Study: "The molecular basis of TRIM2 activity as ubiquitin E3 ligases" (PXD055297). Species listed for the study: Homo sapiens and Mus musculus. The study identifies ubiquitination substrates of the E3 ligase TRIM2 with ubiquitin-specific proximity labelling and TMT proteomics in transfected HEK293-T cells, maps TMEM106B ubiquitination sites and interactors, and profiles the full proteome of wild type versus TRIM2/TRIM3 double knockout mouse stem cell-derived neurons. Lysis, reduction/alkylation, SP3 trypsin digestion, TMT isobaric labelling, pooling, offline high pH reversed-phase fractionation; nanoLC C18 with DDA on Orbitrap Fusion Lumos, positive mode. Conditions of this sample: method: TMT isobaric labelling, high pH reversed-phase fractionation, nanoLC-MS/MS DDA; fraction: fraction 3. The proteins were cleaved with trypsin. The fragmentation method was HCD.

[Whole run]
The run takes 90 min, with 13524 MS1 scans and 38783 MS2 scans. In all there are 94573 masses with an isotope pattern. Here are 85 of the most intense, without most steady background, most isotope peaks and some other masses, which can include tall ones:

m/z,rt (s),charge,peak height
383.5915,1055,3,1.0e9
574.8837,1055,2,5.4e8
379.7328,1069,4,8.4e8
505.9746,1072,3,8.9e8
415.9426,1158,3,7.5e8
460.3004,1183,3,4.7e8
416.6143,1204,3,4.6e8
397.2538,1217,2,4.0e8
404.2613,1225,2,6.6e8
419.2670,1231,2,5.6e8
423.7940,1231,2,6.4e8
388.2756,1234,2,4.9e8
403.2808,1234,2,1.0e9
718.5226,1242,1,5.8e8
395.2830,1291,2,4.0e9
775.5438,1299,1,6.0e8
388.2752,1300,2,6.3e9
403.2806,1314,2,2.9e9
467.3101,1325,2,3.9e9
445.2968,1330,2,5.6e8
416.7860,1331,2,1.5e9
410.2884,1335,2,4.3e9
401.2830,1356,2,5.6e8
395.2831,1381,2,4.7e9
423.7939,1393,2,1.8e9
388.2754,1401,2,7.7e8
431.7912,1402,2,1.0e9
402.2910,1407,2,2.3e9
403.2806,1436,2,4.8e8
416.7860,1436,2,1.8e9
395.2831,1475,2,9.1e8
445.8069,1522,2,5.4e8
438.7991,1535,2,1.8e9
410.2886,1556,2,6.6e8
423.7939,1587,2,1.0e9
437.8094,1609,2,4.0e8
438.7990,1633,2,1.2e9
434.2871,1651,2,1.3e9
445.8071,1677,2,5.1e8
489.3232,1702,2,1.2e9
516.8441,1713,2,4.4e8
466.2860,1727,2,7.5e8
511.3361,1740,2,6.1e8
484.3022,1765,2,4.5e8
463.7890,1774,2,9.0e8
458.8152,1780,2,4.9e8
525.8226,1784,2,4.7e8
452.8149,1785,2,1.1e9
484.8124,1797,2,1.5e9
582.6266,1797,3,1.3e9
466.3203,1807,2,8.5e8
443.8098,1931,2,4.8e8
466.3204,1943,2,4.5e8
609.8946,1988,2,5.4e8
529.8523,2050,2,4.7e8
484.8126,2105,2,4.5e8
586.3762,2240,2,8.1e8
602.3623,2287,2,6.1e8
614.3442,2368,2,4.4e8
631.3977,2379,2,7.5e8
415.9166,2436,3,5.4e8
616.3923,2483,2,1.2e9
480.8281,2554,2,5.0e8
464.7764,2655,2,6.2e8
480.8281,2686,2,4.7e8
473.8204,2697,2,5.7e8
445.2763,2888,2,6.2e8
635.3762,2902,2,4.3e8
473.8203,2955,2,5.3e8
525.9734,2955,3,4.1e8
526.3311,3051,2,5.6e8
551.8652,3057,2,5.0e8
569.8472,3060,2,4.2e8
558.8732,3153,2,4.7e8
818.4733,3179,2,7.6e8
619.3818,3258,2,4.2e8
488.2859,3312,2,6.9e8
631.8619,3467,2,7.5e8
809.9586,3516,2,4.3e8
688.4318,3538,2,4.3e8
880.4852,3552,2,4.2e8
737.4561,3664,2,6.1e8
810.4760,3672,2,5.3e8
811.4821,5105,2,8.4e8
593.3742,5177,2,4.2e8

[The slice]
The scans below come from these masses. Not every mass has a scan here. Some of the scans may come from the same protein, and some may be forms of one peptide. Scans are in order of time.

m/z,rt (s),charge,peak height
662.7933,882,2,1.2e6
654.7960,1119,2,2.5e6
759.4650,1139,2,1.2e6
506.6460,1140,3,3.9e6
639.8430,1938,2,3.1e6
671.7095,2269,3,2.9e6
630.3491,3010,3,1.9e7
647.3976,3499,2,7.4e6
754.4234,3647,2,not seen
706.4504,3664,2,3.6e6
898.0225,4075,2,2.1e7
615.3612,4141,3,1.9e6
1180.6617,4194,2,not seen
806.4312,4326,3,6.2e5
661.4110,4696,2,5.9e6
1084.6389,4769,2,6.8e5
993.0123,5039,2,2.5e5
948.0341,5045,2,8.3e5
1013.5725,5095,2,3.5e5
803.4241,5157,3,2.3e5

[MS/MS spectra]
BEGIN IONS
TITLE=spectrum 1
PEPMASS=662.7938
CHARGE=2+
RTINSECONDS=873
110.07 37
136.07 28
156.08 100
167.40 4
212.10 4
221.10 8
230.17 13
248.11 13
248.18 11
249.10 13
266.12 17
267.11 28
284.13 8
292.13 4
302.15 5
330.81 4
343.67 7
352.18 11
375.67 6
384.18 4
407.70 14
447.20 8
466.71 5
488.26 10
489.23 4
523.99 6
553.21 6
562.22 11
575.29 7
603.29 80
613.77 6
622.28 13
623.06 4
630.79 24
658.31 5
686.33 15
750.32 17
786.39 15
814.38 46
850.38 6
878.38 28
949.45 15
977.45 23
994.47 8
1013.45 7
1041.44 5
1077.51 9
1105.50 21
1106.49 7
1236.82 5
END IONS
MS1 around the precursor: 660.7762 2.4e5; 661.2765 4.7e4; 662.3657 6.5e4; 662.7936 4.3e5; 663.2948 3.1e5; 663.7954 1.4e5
Fragment annotation:
mz,ion
156.08,y1
284.13,y2
447.20,y3
488.26,b3
603.29,b4
750.32,b5
878.38,b6
1041.44,b7
266.12,y2-H2O
267.11,y2-NH3
686.33,b5-CH4SO
814.38,b6-CH4SO
977.45,b7-CH4SO
1105.50,b8-CH4SO
575.29,a4
850.38,a6
1013.45,a7
630.79,parent-CH4SO 2+
292.13,QY internal
110.07,imm(H)
136.07,imm(Y)
230.17,whole tag
Best match: (+229.16)-GSNDM(+15.99)QYQH
Probability: 0.99

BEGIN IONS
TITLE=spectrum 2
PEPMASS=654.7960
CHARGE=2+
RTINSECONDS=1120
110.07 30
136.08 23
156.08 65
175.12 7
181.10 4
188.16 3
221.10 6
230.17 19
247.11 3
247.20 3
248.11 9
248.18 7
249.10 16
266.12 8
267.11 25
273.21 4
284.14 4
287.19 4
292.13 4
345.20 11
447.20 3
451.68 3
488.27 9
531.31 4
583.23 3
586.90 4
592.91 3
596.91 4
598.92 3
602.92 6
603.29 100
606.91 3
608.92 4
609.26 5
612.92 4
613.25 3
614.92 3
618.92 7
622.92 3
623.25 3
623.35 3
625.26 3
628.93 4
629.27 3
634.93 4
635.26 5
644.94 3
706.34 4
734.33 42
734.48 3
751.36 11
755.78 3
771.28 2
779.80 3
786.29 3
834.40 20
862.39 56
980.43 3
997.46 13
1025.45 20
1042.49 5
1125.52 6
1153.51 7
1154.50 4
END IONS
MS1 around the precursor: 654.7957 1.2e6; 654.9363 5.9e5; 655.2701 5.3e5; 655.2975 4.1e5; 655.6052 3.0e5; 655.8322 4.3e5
Compared with scan 1, the neutral mass is about 16.00 Da lighter. Recurring here: scan 1's b3, b4, y1, y2 and y3. Moved by the same mass: that scan's b5 to 734.33, b6 to 862.39, b7 to 1025.45.
Fragment annotation:
mz,ion
156.08,y1
284.14,y2
447.20,y3
287.19,b1
488.27,b3
603.29,b4
734.33,b5
862.39,b6
1025.45,b7
1153.51,b8
266.12,y2-H2O
267.11,y2-NH3
706.34,a5
834.40,a6
997.46,a7
1125.52,a8
292.13,QY internal
110.07,imm(H)
136.08,imm(Y)
230.17,whole tag
Best match: (+229.16)-GSNDMQYQH
Probability: 0.99

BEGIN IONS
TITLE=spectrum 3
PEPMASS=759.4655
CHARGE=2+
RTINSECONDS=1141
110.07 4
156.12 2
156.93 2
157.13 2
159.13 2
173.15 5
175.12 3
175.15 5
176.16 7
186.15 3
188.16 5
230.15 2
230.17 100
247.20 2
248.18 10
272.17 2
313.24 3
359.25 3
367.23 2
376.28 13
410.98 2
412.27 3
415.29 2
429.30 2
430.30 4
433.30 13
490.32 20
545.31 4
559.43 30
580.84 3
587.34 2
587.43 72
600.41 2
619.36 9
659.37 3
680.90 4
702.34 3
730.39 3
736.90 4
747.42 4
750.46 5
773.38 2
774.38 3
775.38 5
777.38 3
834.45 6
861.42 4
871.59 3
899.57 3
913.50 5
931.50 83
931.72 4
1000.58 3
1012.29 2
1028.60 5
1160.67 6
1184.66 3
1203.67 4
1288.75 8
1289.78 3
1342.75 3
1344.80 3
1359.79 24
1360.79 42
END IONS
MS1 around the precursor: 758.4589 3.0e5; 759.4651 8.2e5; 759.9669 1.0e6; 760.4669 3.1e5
Fragment annotation:
mz,ion
376.28,y1
433.30,y2
490.32,y3
619.36,y4
747.42,y5
834.45,y6
931.50,y7
587.43,b1
899.57,b4
1028.60,b5
359.25,y1-NH3
730.39,y5-NH3
913.50,y7-H2O
559.43,a1
750.46,parent-H2O 2+
230.17,whole tag
Best match: (+229.16)-K(+229.16)PSQEGGK(+229.16)
Probability: 0.99

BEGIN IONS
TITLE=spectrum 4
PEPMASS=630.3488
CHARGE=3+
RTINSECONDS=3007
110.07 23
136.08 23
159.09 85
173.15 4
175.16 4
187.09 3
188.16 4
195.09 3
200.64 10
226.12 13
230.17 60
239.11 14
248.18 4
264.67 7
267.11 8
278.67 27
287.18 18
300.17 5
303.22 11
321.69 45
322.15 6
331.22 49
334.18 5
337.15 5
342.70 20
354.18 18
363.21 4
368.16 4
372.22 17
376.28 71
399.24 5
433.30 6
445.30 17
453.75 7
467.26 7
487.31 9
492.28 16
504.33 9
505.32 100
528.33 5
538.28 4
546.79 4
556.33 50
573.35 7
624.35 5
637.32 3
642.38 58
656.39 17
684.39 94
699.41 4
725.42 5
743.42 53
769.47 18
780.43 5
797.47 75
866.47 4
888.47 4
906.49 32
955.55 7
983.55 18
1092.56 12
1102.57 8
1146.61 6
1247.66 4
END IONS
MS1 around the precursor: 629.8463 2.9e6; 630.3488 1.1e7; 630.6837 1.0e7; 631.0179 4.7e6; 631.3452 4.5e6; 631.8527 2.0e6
Fragment annotation:
mz,ion
376.28,y1
505.32,y2
642.38,y3
321.69,y3 2+
743.42,y4
372.22,y4 2+
906.49,y5
453.75,y5 2+
1092.56,y6
546.79,y6 2+
331.22,b1
556.33,b3
684.39,b4
797.47,b5
983.55,b6
1146.61,b7
1247.66,b8
487.31,y2-H2O
725.42,y4-H2O
363.21,y4-H2O 2+
888.47,y5-H2O
538.28,y6-NH3 2+
303.22,a1
528.33,a3
656.39,a4
769.47,a5
955.55,a6
624.35,parent-H2O 3+
226.12,PQ internal
239.11,TH internal
267.11,HE internal
300.17,LW internal
354.18,PQQ internal
368.16,THE internal
467.26,PQQL internal
110.07,imm(H)
136.08,imm(Y)
159.09,imm(W)
230.17,whole tag
Best match: (+229.16)-TPQQLWYTHEK(+229.16)
Probability: 0.99

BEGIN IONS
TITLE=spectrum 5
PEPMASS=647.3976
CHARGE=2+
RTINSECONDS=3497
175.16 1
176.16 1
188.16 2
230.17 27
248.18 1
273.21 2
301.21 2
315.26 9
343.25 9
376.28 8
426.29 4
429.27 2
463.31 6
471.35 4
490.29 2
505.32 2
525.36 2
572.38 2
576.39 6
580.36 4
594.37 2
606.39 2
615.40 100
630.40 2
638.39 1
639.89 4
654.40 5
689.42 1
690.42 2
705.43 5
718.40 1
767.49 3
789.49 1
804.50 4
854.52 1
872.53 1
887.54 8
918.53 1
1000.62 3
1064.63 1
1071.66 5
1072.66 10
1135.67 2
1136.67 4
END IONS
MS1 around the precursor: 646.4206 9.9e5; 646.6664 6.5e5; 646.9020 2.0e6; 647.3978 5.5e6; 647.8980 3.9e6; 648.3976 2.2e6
Fragment annotation:
mz,ion
376.28,y1
463.31,y2
576.39,y3
705.43,y4
804.50,y5
343.25,b1
490.29,b2
718.40,b4
887.54,y6-CH4SO
426.29,b2-CH4SO
525.36,b3-CH4SO
654.40,b4-CH4SO
767.49,b5-CH4SO
854.52,b6-CH4SO
315.26,a1
615.40,parent-CH4SO 2+
638.39,parent-H2O 2+
230.17,whole tag
Best match: (+229.16)-LM(+15.99)VELSK(+229.16)
Probability: 0.95

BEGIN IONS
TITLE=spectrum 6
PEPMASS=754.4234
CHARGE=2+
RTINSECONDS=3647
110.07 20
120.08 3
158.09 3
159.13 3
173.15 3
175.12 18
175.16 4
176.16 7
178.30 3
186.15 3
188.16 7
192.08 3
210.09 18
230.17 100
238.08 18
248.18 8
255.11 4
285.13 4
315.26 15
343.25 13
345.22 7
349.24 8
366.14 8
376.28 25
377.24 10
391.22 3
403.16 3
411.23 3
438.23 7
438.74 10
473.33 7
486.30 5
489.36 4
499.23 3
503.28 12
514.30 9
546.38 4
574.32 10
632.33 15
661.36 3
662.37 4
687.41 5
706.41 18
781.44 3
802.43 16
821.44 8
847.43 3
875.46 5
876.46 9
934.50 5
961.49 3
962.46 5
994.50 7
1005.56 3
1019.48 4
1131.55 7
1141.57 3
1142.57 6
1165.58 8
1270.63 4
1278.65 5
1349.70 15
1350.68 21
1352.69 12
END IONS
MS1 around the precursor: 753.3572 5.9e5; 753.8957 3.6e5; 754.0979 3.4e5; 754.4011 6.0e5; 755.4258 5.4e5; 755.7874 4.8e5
Fragment annotation:
mz,ion
376.28,y1
489.36,y2
546.38,y3
706.41,y4
821.44,y5
1005.56,y7
1165.58,y8
343.25,b1
503.28,b2
574.32,b3
687.41,b4
802.43,b5
962.46,b6
1019.48,b7
315.26,a1
230.17,whole tag
Best match: (+229.16)-IC(+57.02)ALDC(+57.02)GLK(+229.16)
Probability: 0.99

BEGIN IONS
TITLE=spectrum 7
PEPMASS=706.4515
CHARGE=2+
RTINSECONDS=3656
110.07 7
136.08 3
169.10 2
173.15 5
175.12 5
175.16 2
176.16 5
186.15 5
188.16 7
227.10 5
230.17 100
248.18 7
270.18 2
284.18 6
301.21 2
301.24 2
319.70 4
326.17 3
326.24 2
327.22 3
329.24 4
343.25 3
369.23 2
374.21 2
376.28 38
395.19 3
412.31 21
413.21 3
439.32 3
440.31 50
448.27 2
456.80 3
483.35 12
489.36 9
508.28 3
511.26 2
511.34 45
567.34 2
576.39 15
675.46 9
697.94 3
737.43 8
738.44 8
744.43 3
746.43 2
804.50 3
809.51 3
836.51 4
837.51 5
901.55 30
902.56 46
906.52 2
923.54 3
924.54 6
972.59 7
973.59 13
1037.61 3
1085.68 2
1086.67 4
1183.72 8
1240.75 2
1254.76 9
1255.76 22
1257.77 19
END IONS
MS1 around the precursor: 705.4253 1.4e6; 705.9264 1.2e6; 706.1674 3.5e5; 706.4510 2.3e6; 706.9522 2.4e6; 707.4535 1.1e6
Fragment annotation:
mz,ion
376.28,y1
489.36,y2
576.39,y3
675.46,y4
804.50,y5
901.55,y6
972.59,y7
1085.68,y8
327.22,b1
440.31,b2
511.34,b3
737.43,b5
836.51,b6
923.54,b7
412.31,a2
483.35,a3
697.94,parent-NH3 2+
169.10,AP internal
227.10,PE internal
326.17,PEV internal
413.21,PEVS internal
230.17,whole tag
Best match: (+229.16)-PLAPEVSIK(+229.16)
Probability: 0.99

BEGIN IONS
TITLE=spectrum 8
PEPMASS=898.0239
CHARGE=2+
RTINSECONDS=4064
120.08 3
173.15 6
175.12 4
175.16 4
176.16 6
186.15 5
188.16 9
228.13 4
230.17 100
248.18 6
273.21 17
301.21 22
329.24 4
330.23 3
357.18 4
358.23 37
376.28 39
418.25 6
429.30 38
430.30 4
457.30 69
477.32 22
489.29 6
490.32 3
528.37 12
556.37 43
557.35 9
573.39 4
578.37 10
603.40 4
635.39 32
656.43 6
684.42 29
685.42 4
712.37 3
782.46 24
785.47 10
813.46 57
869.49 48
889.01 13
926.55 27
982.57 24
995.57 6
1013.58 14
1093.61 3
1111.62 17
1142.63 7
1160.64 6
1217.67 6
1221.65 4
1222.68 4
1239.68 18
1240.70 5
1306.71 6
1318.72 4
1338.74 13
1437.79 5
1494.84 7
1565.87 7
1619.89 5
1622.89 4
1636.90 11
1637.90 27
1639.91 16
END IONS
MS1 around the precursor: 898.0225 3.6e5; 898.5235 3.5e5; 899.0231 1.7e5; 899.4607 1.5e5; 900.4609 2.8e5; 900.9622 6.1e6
Fragment annotation:
mz,ion
376.28,y1
477.32,y2
578.37,y3
635.39,y4
782.46,y5
869.49,y6
982.57,y7
1111.62,y8
1239.68,y9
1338.74,y10
1494.84,y12
301.21,b1
358.23,b2
457.30,b3
556.37,b4
684.42,b5
813.46,b6
926.55,b7
1013.58,b8
1160.64,b9
1217.67,b10
1318.72,b11
1093.61,y8-H2O
995.57,b8-H2O
273.21,a1
330.23,a2
429.30,a3
528.37,a4
656.43,a5
785.47,a6
889.01,parent-H2O 2+
228.13,VQ internal
357.18,VQE internal
120.08,imm(F)
230.17,whole tag
Best match: (+229.16)-AGVVQEISFGTTK(+229.16)
Probability: 0.99

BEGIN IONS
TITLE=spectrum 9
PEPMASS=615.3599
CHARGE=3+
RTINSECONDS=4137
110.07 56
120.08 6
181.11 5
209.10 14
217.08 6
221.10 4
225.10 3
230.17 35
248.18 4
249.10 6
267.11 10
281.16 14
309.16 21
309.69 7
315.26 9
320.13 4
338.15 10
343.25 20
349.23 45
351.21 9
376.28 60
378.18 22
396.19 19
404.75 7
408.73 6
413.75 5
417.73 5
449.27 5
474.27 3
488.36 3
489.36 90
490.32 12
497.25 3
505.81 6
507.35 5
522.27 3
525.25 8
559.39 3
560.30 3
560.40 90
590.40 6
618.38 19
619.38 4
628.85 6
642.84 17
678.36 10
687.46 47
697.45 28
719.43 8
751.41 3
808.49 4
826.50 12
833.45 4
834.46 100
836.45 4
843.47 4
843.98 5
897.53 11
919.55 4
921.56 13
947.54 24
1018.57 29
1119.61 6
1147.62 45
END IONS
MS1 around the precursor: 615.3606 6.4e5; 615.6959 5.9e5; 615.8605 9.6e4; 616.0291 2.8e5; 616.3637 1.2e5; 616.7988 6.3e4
Fragment annotation:
mz,ion
376.28,y1
489.36,y2
560.40,y3
697.45,y4
349.23,y4 2+
826.50,y5
413.75,y5 2+
897.53,y6
449.27,y6 2+
505.81,y7 2+
751.41,y11 2+
343.25,b1
490.32,b2
618.38,b3
719.43,b4
834.46,b5
947.54,b6
1018.57,b7
1147.62,b8
642.84,b9 2+
678.36,b10 2+
808.49,y5-H2O
404.75,y5-H2O 2+
315.26,a1
919.55,a6
181.11,HA-CO internal
209.10,HA internal
217.08,TD internal
249.10,EH-H2O internal
267.11,EH internal
320.13,AEH-H2O internal
338.15,AEH internal
110.07,imm(H)
120.08,imm(F)
230.17,whole tag
Best match: (+229.16)-IFQTDIAEHALK(+229.16)
Probability: 0.99

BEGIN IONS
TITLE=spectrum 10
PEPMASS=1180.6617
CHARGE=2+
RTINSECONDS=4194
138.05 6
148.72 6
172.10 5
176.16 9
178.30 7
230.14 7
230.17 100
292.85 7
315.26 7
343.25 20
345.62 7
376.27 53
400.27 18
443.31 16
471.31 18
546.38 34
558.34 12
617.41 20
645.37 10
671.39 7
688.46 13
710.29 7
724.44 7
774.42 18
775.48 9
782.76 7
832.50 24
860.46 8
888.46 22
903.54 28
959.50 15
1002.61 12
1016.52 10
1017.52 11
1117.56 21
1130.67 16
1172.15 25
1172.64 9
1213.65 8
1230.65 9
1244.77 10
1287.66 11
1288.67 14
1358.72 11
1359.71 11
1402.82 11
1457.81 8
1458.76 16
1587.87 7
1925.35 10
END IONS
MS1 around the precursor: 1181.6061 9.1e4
Fragment annotation:
mz,ion
376.27,y1
546.38,y3
617.41,y4
688.46,y5
775.48,y6
832.50,y7
903.54,y8
1002.61,y9
1130.67,y11
343.25,b1
400.27,b2
471.31,b3
558.34,b4
645.37,b5
774.42,b6
888.46,b7
959.50,b8
1016.52,b9
1117.56,b10
1230.65,b11
1287.66,b12
1358.72,b13
315.26,a1
443.31,a3
860.46,a7
1172.15,parent-NH3 2+
230.17,whole tag
1017.52,b9 13C
1288.67,b12 13C
Best match: (+229.16)-LGASSENAGTLGAVAGSAAGLK(+229.16)
Probability: 0.99

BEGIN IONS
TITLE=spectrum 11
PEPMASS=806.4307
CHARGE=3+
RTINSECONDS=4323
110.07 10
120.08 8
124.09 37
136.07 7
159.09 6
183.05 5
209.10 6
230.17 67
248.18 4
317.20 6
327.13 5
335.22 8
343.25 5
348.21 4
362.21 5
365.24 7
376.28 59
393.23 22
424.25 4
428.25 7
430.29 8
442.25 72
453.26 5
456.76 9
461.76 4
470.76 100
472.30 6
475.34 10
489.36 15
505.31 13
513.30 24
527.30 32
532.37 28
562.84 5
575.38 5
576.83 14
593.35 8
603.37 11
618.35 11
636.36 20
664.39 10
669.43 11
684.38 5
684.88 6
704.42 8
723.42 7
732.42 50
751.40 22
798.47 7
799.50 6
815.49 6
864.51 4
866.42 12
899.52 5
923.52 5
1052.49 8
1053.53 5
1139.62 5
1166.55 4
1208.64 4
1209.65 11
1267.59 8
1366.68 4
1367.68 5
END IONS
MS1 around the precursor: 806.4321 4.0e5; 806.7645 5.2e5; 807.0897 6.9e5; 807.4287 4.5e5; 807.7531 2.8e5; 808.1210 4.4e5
Fragment annotation:
mz,ion
376.28,y1
475.34,y2
532.37,y3
669.43,y4
335.22,y4 2+
798.47,y5
899.52,y6
1209.65,y8
317.20,b1
430.29,b2
593.35,b3
664.39,b4
864.51,b6
1208.64,b10
110.07,imm(H)
120.08,imm(F)
136.07,imm(Y)
230.17,whole tag
Best match: (+229.16)-SLYASLGTADFYTEHGVK(+229.16)
Probability: 0.99

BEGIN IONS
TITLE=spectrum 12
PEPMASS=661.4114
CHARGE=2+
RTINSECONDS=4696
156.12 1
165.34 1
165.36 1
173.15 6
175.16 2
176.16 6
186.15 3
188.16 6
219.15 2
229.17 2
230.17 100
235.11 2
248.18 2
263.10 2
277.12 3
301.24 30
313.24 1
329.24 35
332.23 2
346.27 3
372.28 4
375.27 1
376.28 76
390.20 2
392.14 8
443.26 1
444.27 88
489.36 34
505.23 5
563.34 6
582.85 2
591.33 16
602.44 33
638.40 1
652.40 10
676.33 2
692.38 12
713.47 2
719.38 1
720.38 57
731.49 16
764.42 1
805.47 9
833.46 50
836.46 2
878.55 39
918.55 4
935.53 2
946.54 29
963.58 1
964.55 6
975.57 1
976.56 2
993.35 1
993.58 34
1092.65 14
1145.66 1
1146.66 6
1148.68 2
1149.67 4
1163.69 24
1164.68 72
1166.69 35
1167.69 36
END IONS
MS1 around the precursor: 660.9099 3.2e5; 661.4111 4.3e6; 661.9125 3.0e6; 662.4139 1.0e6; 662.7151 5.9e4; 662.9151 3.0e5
Fragment annotation:
mz,ion
376.28,y1
489.36,y2
602.44,y3
731.49,y4
878.55,y5
993.58,y6
329.24,b1
444.27,b2
591.33,b3
720.38,b4
833.46,b5
946.54,b6
713.47,y4-H2O
975.57,y6-H2O
976.56,y6-NH3
301.24,a1
563.34,a3
692.38,a4
805.47,a5
918.55,a6
652.40,parent-H2O 2+
235.11,DF-CO internal
263.10,DF internal
277.12,FE internal
390.20,FEL internal
392.14,DFE internal
505.23,DFEL internal
230.17,whole tag
Best match: (+229.16)-VDFELIK(+229.16)
Probability: 0.99

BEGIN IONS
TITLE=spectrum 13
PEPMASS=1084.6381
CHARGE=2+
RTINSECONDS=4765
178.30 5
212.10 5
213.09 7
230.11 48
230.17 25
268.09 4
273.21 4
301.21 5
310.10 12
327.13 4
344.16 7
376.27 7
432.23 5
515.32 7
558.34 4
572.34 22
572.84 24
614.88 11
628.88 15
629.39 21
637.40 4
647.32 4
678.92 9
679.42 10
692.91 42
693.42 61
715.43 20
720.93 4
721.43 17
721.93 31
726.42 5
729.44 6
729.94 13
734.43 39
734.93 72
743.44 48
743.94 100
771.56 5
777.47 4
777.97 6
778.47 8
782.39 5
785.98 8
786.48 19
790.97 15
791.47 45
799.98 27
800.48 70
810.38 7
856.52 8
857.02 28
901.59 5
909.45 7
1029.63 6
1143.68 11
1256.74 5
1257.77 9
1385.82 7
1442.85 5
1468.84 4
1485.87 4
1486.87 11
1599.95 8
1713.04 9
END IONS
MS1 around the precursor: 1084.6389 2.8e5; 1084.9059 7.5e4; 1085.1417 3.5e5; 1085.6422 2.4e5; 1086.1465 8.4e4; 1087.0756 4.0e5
Fragment annotation:
mz,ion
230.11,y2
344.16,y3
301.21,b1
771.56,b3
1029.63,b5
1143.68,b6
628.88,b7 2+
692.91,b8 2+
1485.87,b9
743.44,b9 2+
799.98,b10 2+
856.52,b11 2+
212.10,y2-H2O
213.09,y2-NH3
327.13,y3-NH3
1468.84,b9-NH3
734.43,b9-H2O 2+
734.93,b9-NH3 2+
790.97,b10-H2O 2+
791.47,b10-NH3 2+
273.21,a1
729.44,LK(+229.16)EE internal
230.17,whole tag
629.39,b7 2+ 13C
693.42,b8 2+ 13C
Best match: (+229.16)-ALK(+229.16)EENIQTLLINPN
Probability: 0.99

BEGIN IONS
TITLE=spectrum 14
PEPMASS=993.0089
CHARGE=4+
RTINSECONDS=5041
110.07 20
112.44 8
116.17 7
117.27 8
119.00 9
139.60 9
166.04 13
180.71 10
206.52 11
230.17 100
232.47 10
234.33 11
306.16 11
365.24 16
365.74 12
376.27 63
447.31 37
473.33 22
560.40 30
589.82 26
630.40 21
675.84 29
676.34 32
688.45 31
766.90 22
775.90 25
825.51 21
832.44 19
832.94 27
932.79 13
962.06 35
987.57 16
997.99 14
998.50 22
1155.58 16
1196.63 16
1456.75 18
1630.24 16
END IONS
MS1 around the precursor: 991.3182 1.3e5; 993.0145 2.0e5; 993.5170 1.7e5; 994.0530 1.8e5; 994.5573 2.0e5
Fragment annotation:
mz,ion
376.27,y1
447.31,y2
560.40,y3
688.45,y4
825.51,y5
589.82,b6 2+
675.84,b8 2+
775.90,b10 2+
832.44,b11 2+
766.90,b10-H2O 2+
110.07,imm(H)
230.17,whole tag
676.34,b8 2+ 13C
832.94,b11 2+ 13C
Best match: (+229.16)-MMVDK(+229.16)DGDVTITNDGATILSMM(+15.99)DVDHQIAK(+229.16) via the M+1 peak
Probability: 0.50
Also possible: (+229.16)-MMVDK(+229.16)DGDVTITNDGATILSM(+15.99)MDVDHQIAK(+229.16) via the M+1 peak, 0.35
The doubt is over which residue is modified.

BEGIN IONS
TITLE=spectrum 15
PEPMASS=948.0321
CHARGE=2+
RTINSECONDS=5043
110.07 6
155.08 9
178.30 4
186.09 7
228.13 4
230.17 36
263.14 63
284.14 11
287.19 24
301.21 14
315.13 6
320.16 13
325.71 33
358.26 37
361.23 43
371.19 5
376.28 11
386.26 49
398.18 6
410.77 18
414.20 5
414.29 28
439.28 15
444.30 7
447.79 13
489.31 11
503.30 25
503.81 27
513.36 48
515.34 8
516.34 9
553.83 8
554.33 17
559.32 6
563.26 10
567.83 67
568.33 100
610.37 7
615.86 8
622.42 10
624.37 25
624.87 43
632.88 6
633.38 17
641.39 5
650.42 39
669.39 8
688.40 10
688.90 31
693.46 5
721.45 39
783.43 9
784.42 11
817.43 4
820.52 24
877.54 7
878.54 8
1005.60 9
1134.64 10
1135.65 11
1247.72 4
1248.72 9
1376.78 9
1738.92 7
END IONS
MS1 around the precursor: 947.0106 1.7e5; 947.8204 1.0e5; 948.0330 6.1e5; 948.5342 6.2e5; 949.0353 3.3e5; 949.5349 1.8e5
Fragment annotation:
mz,ion
263.14,y2
320.16,y3
301.21,b1
414.29,b2
513.36,b3
650.42,b4
721.45,b5
820.52,b6
877.54,b7
1005.60,b8
503.30,b8 2+
1134.64,b9
567.83,b9 2+
1247.72,b10
624.37,b10 2+
688.40,b11 2+
559.32,b9-NH3 2+
615.86,b10-NH3 2+
622.42,a4
693.46,a5
228.13,AVG internal
315.13,GQE internal
371.19,QEL internal
414.20,VGQE internal
110.07,imm(H)
230.17,whole tag
503.81,b8 2+ 13C
878.54,b7 13C
1135.65,b9 13C
Best match: (+229.16)-AIVHAVGQELQVTGPF
Probability: 0.99

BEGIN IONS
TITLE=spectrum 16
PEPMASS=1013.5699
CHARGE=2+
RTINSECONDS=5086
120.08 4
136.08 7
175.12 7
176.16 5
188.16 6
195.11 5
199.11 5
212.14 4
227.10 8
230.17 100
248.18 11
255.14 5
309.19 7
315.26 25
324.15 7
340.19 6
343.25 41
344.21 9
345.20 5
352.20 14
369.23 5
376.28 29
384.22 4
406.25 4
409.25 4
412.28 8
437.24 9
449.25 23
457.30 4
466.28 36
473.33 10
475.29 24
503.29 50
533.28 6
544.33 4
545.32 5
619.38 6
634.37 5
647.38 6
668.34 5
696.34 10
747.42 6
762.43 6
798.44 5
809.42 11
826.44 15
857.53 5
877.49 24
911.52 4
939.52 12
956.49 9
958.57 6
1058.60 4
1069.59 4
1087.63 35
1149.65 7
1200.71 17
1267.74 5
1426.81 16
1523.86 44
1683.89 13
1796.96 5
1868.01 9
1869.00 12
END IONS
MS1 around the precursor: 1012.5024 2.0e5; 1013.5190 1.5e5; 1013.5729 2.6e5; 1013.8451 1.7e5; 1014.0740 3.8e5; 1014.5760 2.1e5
Fragment annotation:
mz,ion
175.12,y1
369.23,y3
466.28,y4
877.49,y9
1087.63,y11
1200.71,y12
1426.81,y14
1523.86,y15
762.43,y15 2+
1683.89,y16
343.25,b1
503.29,b2
826.44,b5
939.52,b6
1149.65,b8
255.14,y2-NH3
352.20,y3-NH3
449.25,y4-NH3
315.26,a1
475.29,a2
798.44,a5
911.52,a6
195.11,PP internal
199.11,PE-CO internal
227.10,PE internal
324.15,PPE internal
340.19,PEL internal
437.24,PPEL internal
647.38,PPELPI internal
230.17,whole tag
Best match: (+229.16)-LC(+57.02)PPELPIPGSGLPPPR
Probability: 0.99
Likely interfering peptide: (+229.16)-DTSYLFITGPEVVK(+229.16) (2+), giving y1 376.28, b3 533.28, b4 696.34, b5 809.42, y6 857.53, b6 956.49, y7 958.57

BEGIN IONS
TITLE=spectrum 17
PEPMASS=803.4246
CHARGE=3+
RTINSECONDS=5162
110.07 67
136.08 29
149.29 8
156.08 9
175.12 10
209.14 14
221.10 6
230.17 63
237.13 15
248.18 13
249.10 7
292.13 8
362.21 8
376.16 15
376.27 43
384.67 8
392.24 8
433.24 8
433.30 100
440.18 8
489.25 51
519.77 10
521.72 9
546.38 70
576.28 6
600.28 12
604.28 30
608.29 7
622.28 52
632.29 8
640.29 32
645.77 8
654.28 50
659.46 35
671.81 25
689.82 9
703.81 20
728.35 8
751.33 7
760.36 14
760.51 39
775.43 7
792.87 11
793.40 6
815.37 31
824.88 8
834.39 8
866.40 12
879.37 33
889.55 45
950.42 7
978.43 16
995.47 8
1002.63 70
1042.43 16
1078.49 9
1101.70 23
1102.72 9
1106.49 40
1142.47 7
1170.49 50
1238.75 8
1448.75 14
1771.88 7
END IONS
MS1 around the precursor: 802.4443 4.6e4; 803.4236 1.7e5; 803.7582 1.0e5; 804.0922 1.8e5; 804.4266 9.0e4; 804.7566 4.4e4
Fragment annotation:
mz,ion
376.27,y1
433.30,y2
546.38,y3
659.46,y4
760.51,y5
889.55,y6
1002.63,y7
1101.70,y8
489.25,b3
604.28,b4
879.37,b6
1042.43,b7
1170.49,b8
654.28,b9 2+
703.81,b10 2+
760.36,b11 2+
824.88,b12 2+
815.37,b6-CH4SO
978.43,b7-CH4SO
1106.49,b8-CH4SO
645.77,b9-NH3 2+
866.40,b13-H2O 2+
576.28,a4
209.14,HV-CO internal
237.13,HV internal
292.13,QY internal
110.07,imm(H)
136.08,imm(Y)
230.17,whole tag
Best match: (+229.16)-GSN(+0.98)DM(+15.99)QYQHVIETLIGK(+229.16)
Probability: 0.98

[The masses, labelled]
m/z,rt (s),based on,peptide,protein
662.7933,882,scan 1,(+229.16)-GSNDM(+15.99)QYQH,Cct5
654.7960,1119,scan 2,(+229.16)-GSNDMQYQH,Cct5
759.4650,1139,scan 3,(+229.16)-K(+229.16)PSQEGGK(+229.16),Ubtf
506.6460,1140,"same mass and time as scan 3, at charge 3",(+229.16)-K(+229.16)PSQEGGK(+229.16),Ubtf
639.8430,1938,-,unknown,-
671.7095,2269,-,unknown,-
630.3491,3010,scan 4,(+229.16)-TPQQLWYTHEK(+229.16),Ubtf
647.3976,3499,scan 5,(+229.16)-LM(+15.99)VELSK(+229.16),Cct5
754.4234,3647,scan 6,(+229.16)-IC(+57.02)ALDC(+57.02)GLK(+229.16),Cad
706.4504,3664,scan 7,(+229.16)-PLAPEVSIK(+229.16),Cad
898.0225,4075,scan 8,(+229.16)-AGVVQEISFGTTK(+229.16),Cct5
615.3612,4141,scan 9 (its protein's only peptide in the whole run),(+229.16)-IFQTDIAEHALK(+229.16),Ndufaf5 (rests on one peptide)
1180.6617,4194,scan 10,(+229.16)-LGASSENAGTLGAVAGSAAGLK(+229.16),Cad
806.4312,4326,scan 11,(+229.16)-SLYASLGTADFYTEHGVK(+229.16),Cad
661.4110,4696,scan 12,(+229.16)-VDFELIK(+229.16),Cct5
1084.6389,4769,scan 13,(+229.16)-ALK(+229.16)EENIQTLLINPN,Cad
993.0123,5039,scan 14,(+229.16)-MMVDK(+229.16)DGDVTITNDGATILSMM(+15.99)DVDHQIAK(+229.16) via the M+1 peak (site uncertain),Cct5
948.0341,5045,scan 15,(+229.16)-AIVHAVGQELQVTGPF,Cad
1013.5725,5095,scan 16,(+229.16)-LC(+57.02)PPELPIPGSGLPPPR,Cad
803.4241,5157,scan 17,(+229.16)-GSN(+0.98)DM(+15.99)QYQHVIETLIGK(+229.16),Cct5

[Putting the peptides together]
- Scans 1, 2, 5, 8, 12, 14 and 17: 6 peptides of T-complex protein 1 subunit epsilon (Cct5, P80316). These scans cover residues 60-96, 204-210, 356-368 and 497-513 of its 541 residues.
- Scans 3 and 4: 2 peptides of Nucleolar transcription factor 1 (Ubtf, P25976). These scans cover residues 201-211 and 394-401 of its 765 residues.
- Scans 6, 7, 10, 11, 13, 15 and 16: 7 peptides of Multifunctional protein CAD (Cad, B2RQC6). These scans cover residues 157-165, 178-186, 378-394, 422-436, 1184-1199, 1341-1358 and 1535-1556 of its 2225 residues.